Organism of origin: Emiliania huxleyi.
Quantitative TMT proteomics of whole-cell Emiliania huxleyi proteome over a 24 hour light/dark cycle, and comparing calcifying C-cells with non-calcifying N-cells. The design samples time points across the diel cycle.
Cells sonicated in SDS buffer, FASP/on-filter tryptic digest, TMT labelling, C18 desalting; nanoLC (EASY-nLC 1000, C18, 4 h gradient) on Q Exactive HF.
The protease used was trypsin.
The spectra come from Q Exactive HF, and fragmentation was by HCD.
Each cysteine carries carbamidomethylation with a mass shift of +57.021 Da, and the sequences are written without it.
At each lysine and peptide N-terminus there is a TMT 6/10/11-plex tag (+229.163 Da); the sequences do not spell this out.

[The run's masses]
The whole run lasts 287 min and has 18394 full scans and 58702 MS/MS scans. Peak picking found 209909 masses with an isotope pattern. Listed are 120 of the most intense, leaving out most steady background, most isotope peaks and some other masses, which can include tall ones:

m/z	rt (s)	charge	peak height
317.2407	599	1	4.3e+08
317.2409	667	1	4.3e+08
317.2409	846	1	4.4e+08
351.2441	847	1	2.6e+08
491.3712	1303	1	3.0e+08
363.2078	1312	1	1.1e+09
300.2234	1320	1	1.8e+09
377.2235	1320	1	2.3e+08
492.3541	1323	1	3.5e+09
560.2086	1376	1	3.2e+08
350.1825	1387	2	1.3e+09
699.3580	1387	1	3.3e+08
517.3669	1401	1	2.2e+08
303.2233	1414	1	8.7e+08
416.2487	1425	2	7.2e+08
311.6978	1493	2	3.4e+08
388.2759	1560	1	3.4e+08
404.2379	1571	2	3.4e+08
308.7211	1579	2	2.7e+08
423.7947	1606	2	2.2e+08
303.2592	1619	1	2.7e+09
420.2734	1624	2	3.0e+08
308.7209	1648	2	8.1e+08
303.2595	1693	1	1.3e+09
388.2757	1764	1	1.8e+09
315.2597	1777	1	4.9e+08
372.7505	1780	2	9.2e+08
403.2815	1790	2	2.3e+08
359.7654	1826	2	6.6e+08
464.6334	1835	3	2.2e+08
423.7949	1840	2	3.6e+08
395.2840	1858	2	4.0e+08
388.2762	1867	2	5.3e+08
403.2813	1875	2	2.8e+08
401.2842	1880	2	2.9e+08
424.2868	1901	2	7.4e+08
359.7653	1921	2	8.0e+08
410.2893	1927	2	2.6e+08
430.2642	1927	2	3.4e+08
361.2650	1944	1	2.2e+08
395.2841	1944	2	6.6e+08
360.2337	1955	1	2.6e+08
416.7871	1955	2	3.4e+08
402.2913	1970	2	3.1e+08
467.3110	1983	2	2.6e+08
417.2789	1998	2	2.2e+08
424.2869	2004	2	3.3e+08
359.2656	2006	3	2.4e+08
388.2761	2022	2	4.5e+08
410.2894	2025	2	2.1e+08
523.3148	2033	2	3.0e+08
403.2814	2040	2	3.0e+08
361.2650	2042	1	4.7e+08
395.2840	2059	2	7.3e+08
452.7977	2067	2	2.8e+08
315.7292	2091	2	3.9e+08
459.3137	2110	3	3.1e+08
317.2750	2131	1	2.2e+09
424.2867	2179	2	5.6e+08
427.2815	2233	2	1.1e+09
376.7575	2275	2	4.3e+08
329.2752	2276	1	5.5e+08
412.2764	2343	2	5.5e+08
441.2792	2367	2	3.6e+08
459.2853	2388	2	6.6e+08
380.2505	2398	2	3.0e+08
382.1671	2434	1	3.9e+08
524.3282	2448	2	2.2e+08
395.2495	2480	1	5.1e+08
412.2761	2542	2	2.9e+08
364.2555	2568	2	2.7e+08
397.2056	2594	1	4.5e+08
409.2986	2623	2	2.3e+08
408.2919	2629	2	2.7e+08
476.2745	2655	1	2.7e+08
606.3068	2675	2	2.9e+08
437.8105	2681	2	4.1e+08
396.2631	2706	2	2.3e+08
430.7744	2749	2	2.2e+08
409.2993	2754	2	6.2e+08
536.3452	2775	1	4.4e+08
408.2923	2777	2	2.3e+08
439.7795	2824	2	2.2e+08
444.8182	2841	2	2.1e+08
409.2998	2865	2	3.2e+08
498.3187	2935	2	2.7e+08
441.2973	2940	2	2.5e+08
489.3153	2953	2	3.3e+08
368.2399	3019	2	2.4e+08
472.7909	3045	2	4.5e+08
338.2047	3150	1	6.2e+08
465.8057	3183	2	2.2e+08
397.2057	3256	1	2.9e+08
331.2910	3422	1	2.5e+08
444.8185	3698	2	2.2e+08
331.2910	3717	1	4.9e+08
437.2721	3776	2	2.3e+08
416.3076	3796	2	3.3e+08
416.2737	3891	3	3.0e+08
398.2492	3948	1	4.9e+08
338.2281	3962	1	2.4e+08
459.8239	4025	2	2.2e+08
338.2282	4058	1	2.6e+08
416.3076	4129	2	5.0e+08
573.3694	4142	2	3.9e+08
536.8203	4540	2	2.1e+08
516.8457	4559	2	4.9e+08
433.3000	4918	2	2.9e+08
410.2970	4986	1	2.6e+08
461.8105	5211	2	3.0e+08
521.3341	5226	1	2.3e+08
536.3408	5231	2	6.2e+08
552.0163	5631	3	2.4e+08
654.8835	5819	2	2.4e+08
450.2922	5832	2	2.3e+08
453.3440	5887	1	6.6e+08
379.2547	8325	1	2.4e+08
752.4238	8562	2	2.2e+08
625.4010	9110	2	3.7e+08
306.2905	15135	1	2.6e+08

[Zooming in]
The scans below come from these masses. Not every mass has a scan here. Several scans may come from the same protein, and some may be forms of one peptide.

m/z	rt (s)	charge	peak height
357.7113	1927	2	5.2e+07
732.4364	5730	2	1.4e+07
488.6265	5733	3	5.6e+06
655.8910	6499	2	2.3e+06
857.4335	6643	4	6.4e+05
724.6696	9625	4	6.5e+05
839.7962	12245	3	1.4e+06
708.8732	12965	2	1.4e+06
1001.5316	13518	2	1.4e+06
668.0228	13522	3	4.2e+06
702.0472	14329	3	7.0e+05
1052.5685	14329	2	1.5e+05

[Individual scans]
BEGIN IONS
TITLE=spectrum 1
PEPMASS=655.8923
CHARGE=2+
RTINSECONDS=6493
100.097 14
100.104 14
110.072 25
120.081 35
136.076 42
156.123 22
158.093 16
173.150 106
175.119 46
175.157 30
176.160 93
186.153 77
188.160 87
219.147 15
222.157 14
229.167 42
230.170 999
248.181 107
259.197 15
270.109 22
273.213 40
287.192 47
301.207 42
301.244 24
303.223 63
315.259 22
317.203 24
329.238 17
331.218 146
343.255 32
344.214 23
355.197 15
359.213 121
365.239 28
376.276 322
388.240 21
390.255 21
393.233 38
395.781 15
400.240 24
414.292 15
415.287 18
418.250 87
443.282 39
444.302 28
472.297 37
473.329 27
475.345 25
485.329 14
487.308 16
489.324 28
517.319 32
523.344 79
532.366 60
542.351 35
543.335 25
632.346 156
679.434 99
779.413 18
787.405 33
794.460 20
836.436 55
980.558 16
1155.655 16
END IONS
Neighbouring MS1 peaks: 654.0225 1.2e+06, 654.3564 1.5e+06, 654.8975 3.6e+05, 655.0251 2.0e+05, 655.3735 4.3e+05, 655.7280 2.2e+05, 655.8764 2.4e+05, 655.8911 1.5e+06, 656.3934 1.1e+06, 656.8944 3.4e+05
Leading candidate: TSVDFGVK - almost certain
Protein: Plastid lipid-associated protein/fibrillin conserved domain-containing protein (EHUX00137_LOCUS8392, A0A7S3W4U0)
Identified fragments: y(1) +K = 376.276 | y(2) +V = 475.345 | y(3) +G = 532.366 | y(4) +F = 679.434 | y(5) +D = 794.460 | y(7) +SV = 980.558 | b(1) +T = 331.218 | b(2) +S = 418.250 | b(3) +V = 517.319 | b(4) +D = 632.346 | b(5) +F = 779.413 | b(6) +G = 836.436 | b(2)-H2O = 400.240 | a(1) = 303.223 | a(2) = 390.255 | a(3) = 489.324 | immonium F = 120.081 | intact tag = 230.170

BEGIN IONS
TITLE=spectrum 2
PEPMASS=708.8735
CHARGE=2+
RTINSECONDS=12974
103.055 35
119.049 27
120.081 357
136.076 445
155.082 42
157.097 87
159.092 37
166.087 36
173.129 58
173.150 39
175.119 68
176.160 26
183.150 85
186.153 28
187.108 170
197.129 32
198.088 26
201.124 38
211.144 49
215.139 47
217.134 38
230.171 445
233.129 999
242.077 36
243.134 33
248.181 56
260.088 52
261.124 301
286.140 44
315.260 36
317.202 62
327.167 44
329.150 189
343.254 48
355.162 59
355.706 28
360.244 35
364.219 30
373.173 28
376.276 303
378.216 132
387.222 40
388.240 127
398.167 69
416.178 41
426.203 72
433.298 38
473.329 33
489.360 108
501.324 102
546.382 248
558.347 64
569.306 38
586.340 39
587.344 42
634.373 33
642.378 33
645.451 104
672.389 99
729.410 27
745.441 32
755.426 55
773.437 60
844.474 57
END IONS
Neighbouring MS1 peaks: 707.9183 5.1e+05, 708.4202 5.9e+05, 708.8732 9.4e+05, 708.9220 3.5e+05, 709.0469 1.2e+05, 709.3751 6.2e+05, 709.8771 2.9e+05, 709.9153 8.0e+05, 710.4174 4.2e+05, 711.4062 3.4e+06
Leading candidate: SALGNTAFPYF - almost certain
Protein: Light harvesting protein (Lhcf2, R1ED82)
Identified fragments: y(1) +F = 166.087 | y(2) +Y = 329.150 | y(3) +P = 426.203 | b(1) +S = 317.202 | b(2) +A = 388.240 | b(3) +L = 501.324 | b(4) +G = 558.347 | b(5) +N = 672.389 | b(6) +T = 773.437 | b(7) +A = 844.474 | b(6)-H2O = 755.426 | a(2) = 360.244 | a(3) = 473.329 | a(6) = 745.441 | immonium F = 120.081 | immonium Y = 136.076 | intact tag = 230.171

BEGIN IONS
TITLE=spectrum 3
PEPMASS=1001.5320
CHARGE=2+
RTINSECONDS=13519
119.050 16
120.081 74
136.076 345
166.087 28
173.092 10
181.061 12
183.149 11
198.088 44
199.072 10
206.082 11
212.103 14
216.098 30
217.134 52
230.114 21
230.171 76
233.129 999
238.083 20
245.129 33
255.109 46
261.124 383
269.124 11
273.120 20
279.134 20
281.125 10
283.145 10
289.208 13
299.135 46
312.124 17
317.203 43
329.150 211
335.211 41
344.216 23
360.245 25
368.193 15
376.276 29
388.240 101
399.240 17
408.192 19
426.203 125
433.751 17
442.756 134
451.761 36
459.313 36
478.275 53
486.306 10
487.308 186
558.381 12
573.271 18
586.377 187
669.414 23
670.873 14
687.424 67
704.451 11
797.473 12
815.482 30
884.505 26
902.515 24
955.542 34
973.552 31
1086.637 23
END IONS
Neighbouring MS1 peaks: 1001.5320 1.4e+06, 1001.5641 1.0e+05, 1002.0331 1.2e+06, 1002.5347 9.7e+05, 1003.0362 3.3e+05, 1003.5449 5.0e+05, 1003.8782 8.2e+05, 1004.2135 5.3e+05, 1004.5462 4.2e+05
Against scan 2, the neutral mass is about 585.32 Da heavier. Recurring here: scan 2's b(1), b(2), y(1), y(2) and y(3). Moved by the same mass: scan 2's b(3) to 1086.637 (b(9) here).
Leading candidate: SAVVTQSALGNTAFPYF - almost certain
Protein: Light harvesting protein (Lhcf2, R1ED82)
Identified fragments: y(1) +F = 166.087 | y(2) +Y = 329.150 | y(3) +P = 426.203 | y(4) +F = 573.271 | b(1) +S = 317.203 | b(2) +A = 388.240 | b(3) +V = 487.308 | b(4) +V = 586.377 | b(5) +T = 687.424 | b(6) +Q = 815.482 | b(7) +S = 902.515 | b(8) +A = 973.552 | b(9) +L = 1086.637 | y(3)-H2O = 408.192 | b(5)-H2O = 669.414 | b(6)-H2O = 797.473 | b(7)-H2O = 884.505 | b(8)-H2O = 955.542 | a(1) = 289.208 | a(2) = 360.245 | a(3) = 459.313 | a(4) = 558.381 | internal TA = 173.092 | internal QS-H2O = 198.088 | internal TQ-H2O = 212.103 | internal QS = 216.098 | internal FP-CO = 217.134 | internal TQ = 230.114 | internal PY-CO = 233.129 | internal FP = 245.129 | internal GNT-H2O = 255.109 | internal PY = 261.124 | internal GNT = 273.120 | immonium F = 120.081 | immonium Y = 136.076 | intact tag = 230.171

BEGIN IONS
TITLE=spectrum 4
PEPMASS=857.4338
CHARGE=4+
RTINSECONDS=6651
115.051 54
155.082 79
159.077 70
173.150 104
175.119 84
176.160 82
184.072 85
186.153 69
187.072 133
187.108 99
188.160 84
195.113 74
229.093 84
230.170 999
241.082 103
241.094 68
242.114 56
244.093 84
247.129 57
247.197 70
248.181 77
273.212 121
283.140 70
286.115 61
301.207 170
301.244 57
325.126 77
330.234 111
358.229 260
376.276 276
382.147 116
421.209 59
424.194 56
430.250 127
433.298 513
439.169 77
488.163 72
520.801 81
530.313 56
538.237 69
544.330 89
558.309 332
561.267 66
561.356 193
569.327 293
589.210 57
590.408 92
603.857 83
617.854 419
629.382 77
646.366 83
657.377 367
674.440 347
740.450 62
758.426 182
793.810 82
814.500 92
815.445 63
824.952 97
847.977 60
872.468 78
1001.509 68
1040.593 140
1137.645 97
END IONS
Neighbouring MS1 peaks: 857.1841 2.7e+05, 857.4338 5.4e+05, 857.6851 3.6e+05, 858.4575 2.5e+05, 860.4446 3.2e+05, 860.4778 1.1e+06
Leading candidate: AEQVTGGEEDALGGGGGGGGVSGPPPEGM(ox)IQGK - highly likely
Protein: CSD domain-containing protein (EMIHUDRAFT_101973, R1DZG7)
Identified fragments: y(1) +K = 376.276 | y(2) +G = 433.298 | y(3) +Q = 561.356 | y(4) +I = 674.440 | b(1) +A = 301.207 | b(2) +E = 430.250 | b(3) +Q = 558.309 | b(4) +V = 657.377 | b(5) +T = 758.426 | b(6) +G = 815.445 | b(7) +G = 872.468 | b(8) +E = 1001.509 | y(3)-NH3 = 544.330 | y(6)-CH4SO = 814.500 | y(8)-CH4SO = 1040.593 | y(9)-CH4SO = 1137.645 | a(1) = 273.212 | a(3) = 530.313 | a(4) = 629.382 | internal GGGG = 229.093 | internal SGP = 242.114 | internal GGE = 244.093 | internal PPPE = 421.209 | intact tag = 230.170

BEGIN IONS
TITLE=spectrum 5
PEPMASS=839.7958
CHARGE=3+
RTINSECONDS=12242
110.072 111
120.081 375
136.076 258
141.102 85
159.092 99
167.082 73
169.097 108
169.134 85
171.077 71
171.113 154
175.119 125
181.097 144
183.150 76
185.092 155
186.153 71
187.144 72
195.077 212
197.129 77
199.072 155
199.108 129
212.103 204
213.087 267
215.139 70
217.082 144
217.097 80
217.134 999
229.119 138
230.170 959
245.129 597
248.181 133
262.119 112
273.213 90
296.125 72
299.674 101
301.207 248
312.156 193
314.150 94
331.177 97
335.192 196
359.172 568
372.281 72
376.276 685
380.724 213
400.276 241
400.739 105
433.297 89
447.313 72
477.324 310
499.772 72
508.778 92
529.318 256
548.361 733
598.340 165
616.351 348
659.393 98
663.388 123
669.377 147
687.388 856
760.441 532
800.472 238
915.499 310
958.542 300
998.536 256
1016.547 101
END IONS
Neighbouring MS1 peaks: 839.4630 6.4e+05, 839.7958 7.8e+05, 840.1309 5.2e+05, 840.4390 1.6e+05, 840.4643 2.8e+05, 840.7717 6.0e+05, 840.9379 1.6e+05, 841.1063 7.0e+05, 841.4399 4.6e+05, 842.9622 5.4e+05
Leading candidate: AVESAIDTLAPFNPTPDATK via the M+1 peak - almost certain
Protein: Plastid lipid-associated protein/fibrillin conserved domain-containing protein (EHUX00137_LOCUS8392, A0A7S3W4U0)
Identified fragments: y(1) +K = 376.276 | y(2) +T = 477.324 | y(3) +A = 548.361 | y(4) +D = 663.388 | y(5) +P = 760.441 | y(5)++ = 380.724 | y(7) +PT = 958.542 | b(1) +A = 301.207 | b(2) +V = 400.276 | b(3) +E = 529.318 | b(4) +S = 616.351 | b(5) +A = 687.388 | b(6) +I = 800.472 | b(7) +D = 915.499 | b(8) +T = 1016.547 | b(4)-H2O = 598.340 | b(5)-H2O = 669.377 | b(8)-H2O = 998.536 | a(1) = 273.213 | a(2) = 372.281 | a(5) = 659.393 | internal AP-CO = 141.102 | internal AP = 169.097 | internal PT-CO = 171.113 | internal PT-H2O = 181.097 | internal PD-CO = 185.092 | internal TL-CO = 187.144 | internal TL-H2O = 197.129 | internal ES-H2O = 199.072 | internal PT = 199.108 | internal NP = 212.103 | internal PD = 213.087 | internal TL = 215.139 | internal ES = 217.082 | internal PF-CO = 217.134 | internal VE = 229.119 | internal PF = 245.129 | internal FN = 262.119 | internal PFN = 359.172 | immonium F = 120.081 | intact tag = 230.170

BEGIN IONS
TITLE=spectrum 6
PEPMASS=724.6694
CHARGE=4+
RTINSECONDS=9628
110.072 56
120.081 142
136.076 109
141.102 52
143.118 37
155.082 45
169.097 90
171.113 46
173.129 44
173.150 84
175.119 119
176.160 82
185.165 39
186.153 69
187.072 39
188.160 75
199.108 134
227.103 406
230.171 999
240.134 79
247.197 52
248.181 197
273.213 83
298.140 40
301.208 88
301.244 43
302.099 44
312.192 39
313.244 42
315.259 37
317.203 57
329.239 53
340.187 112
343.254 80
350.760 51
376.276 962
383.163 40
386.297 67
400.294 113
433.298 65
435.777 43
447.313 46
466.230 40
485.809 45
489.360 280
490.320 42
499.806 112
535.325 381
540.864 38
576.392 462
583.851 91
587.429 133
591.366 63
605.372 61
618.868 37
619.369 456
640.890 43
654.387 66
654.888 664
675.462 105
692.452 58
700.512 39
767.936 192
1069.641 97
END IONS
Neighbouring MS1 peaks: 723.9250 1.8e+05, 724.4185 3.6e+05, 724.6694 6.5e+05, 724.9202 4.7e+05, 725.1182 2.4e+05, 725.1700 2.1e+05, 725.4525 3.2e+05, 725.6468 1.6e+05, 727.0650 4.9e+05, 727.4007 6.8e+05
Leading candidate: KPGEGAAPAAPEIVADDATVSIK via the M+1 peak - almost certain
Protein: Uncharacterized protein (EMIHUDRAFT_115094, R1CTE1)
Identified fragments: y(1) +K = 376.276 | y(2) +I = 489.360 | y(3) +S = 576.392 | y(4) +V = 675.462 | b(1) +K = 587.429 | b(4)++ +PGE = 435.777 | b(6)++ +GA = 499.806 | b(7) +A = 1069.641 | b(7)++ = 535.325 | b(8)++ +P = 583.851 | b(9)++ +A = 619.369 | b(10)++ +A = 654.888 | b(12)++ +PE = 767.936 | internal AP-CO = 141.102 | internal VA-CO = 143.118 | internal PG = 155.082 | internal AP = 169.097 | internal VA = 171.113 | internal GE = 187.072 | internal PE-CO = 199.108 | internal PE = 227.103 | internal AAP = 240.134 | internal APE = 298.140 | internal ADD = 302.099 | internal PEI = 340.187 | internal PAAPE = 466.230 | intact tag = 230.171

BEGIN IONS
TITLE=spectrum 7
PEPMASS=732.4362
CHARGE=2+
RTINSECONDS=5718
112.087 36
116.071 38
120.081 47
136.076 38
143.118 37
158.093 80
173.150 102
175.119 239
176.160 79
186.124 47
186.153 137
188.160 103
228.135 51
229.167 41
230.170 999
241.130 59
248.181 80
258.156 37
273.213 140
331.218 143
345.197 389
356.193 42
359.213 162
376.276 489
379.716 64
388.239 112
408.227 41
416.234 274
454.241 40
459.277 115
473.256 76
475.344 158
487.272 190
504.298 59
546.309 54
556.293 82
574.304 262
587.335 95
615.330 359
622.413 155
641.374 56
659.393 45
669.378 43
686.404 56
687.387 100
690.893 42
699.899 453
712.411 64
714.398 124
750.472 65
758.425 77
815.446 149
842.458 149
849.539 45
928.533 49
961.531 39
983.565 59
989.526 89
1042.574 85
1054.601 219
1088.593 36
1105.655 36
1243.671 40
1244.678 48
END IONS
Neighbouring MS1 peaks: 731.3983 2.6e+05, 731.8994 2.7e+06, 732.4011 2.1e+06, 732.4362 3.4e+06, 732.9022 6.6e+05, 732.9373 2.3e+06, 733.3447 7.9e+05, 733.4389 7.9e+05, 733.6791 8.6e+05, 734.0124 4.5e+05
Leading candidate: EGAQVQFVK - almost certain
Protein: CSD domain-containing protein (EMIHUDRAFT_101973, R1DZG7)
Identified fragments: y(1) +K = 376.276 | y(2) +V = 475.344 | y(3) +F = 622.413 | y(4) +Q = 750.472 | y(5) +V = 849.539 | y(8) +GAQ = 1105.655 | b(1) +E = 359.213 | b(2) +G = 416.234 | b(3) +A = 487.272 | b(4) +Q = 615.330 | b(5) +V = 714.398 | b(6) +Q = 842.458 | b(7) +F = 989.526 | b(8) +V = 1088.593 | a(1) = 331.218 | a(2) = 388.239 | a(3) = 459.277 | a(4) = 587.335 | a(5) = 686.404 | a(7) = 961.531 | internal QVQ = 356.193 | immonium F = 120.081 | intact tag = 230.170

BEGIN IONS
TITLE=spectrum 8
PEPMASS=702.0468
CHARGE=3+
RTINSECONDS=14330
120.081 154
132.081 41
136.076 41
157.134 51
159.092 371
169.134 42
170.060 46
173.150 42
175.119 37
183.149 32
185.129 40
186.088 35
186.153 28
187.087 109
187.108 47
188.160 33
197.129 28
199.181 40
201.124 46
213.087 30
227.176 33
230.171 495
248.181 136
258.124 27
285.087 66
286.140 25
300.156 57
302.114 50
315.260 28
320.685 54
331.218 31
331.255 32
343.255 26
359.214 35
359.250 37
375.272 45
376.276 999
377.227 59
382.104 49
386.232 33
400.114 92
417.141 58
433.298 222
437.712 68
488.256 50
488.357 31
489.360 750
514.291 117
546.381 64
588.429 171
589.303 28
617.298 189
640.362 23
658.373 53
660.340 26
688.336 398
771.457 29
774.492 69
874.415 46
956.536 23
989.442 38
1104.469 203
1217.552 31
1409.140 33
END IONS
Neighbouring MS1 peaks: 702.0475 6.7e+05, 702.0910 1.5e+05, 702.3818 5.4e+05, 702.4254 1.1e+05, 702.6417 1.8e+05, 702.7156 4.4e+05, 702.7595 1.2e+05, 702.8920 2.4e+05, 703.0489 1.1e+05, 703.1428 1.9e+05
Leading candidate: EEEAWDDLIADVLK - almost certain
Protein: Uncharacterized protein (EMIHUDRAFT_115094, R1CTE1)
Identified fragments: y(1) +K = 376.276 | y(2) +L = 489.360 | y(3) +V = 588.429 | y(5) +AD = 774.492 | b(1) +E = 359.214 | b(2) +E = 488.256 | b(3) +E = 617.298 | b(4) +A = 688.336 | b(5) +W = 874.415 | b(6) +D = 989.442 | b(7) +D = 1104.469 | b(8) +L = 1217.552 | y(1)-NH3 = 359.250 | a(1) = 331.218 | a(3) = 589.303 | a(4) = 660.340 | internal IA-CO = 157.134 | internal IA = 185.129 | internal LI-CO = 199.181 | internal LI = 227.176 | internal AW = 258.124 | internal ADV = 286.140 | internal IAD = 300.156 | internal WD = 302.114 | internal WDD = 417.141 | immonium W = 159.092 | intact tag = 230.171

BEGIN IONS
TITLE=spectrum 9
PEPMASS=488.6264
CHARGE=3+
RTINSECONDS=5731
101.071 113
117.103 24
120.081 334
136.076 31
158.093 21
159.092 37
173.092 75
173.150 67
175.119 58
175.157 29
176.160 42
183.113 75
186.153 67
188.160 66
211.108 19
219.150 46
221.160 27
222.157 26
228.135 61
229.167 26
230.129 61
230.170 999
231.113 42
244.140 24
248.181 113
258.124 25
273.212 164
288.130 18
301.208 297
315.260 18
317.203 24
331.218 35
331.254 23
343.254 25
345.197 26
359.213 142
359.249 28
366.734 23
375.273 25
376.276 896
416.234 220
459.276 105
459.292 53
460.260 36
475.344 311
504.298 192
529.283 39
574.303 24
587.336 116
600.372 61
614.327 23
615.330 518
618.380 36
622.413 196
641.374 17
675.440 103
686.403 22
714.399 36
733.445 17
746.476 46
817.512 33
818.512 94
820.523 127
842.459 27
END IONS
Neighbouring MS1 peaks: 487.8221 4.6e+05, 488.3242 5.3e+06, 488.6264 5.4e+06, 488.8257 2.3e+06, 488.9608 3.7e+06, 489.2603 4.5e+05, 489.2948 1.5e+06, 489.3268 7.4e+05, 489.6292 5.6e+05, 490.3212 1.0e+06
The same neutral mass as scan 7, at another charge and at about the same time. Recurring here: scan 7's b(1), b(2), b(4), b(5), b(6), y(1), y(2) and y(3).
Leading candidate: EGAQVQFVK - almost certain
Protein: CSD domain-containing protein (EMIHUDRAFT_101973, R1DZG7)
Identified fragments: y(1) +K = 376.276 | y(2) +V = 475.344 | y(3) +F = 622.413 | b(1) +E = 359.213 | b(2) +G = 416.234 | b(4) +AQ = 615.330 | b(5) +V = 714.399 | b(6) +Q = 842.459 | y(1)-NH3 = 359.249 | y(4)-NH3 = 733.445 | a(1) = 331.218 | a(3) = 459.276 | a(4) = 587.336 | a(5) = 686.403 | internal QV = 228.135 | immonium Q = 101.071 | immonium F = 120.081 | intact tag = 230.170

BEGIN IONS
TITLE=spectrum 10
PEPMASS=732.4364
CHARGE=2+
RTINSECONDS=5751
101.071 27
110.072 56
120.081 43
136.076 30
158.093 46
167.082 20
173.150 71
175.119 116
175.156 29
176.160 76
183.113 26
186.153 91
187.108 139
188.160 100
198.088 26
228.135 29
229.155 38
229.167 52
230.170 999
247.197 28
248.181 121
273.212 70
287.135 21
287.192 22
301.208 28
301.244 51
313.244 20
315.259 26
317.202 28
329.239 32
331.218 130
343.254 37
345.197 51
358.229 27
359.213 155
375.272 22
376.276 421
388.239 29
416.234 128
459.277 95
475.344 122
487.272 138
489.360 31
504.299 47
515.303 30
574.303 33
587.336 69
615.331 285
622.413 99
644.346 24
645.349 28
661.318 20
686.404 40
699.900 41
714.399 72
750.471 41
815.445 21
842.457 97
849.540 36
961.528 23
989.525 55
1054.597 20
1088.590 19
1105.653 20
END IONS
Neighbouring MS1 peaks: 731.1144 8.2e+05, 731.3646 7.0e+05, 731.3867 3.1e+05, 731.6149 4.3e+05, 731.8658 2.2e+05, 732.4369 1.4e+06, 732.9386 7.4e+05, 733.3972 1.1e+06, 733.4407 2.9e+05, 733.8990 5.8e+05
The same precursor as scan 7. The peaks in common include scan 7's b(7), b(8), y(1), y(2), y(3), y(4), y(5) and y(8).
Leading candidate: EGAQVQFVK - almost certain
Protein: CSD domain-containing protein (EMIHUDRAFT_101973, R1DZG7)
Identified fragments: y(1) +K = 376.276 | y(2) +V = 475.344 | y(3) +F = 622.413 | y(4) +Q = 750.471 | y(5) +V = 849.540 | y(8) +GAQ = 1105.653 | b(1) +E = 359.213 | b(2) +G = 416.234 | b(3) +A = 487.272 | b(4) +Q = 615.331 | b(5) +V = 714.399 | b(6) +Q = 842.457 | b(7) +F = 989.525 | b(8) +V = 1088.590 | a(1) = 331.218 | a(2) = 388.239 | a(3) = 459.277 | a(4) = 587.336 | a(5) = 686.404 | a(7) = 961.528 | immonium Q = 101.071 | immonium F = 120.081 | intact tag = 230.170

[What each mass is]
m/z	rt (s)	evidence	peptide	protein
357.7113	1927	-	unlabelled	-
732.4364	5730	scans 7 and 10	EGAQVQFVK	CSD domain-containing protein (R1DZG7)
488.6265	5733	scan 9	EGAQVQFVK	CSD domain-containing protein (R1DZG7)
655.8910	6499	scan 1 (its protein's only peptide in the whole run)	TSVDFGVK	Plastid lipid-associated protein/fibrillin conserved domain-containing protein (A0A7S3W4U0) (rests on one peptide)
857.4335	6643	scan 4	AEQVTGGEEDALGGGGGGGGVSGPPPEGM(ox)IQGK	CSD domain-containing protein (R1DZG7)
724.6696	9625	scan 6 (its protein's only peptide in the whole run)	KPGEGAAPAAPEIVADDATVSIK via the M+1 peak	Uncharacterized protein (R1CTE1) (rests on one peptide)
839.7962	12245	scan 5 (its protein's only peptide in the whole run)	AVESAIDTLAPFNPTPDATK via the M+1 peak	Plastid lipid-associated protein/fibrillin conserved domain-containing protein (A0A7S3W4U0) (rests on one peptide)
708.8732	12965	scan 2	SALGNTAFPYF	Lhcf2
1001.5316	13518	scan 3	SAVVTQSALGNTAFPYF	Lhcf2
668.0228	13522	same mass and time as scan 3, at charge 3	SAVVTQSALGNTAFPYF	Lhcf2
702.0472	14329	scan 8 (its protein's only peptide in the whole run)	EEEAWDDLIADVLK	Uncharacterized protein (R1CTE1) (rests on one peptide)
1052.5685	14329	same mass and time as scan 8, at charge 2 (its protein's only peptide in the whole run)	EEEAWDDLIADVLK	Uncharacterized protein (R1CTE1) (rests on one peptide)

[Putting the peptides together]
- Scans 1 and 5: 2 peptides of Plastid lipid-associated protein/fibrillin conserved domain-containing protein (EHUX00137_LOCUS8392, A0A7S3W4U0). These scans cover residues 70-77 and 105-124 of its 280 residues.
- Scans 2 and 3: 2 peptides of Light harvesting protein (Lhcf2, R1ED82). These scans cover residues 182-198 of its 198 residues.
- Scans 4, 7, 9 and 10: 2 peptides of CSD domain-containing protein (EMIHUDRAFT_101973, R1DZG7). These scans cover residues 59-67 and 78-110 of its 216 residues.
- Scans 6 and 8: 2 peptides of Uncharacterized protein (EMIHUDRAFT_115094, R1CTE1). These scans cover residues 67-89 and 263-276 of its 280 residues.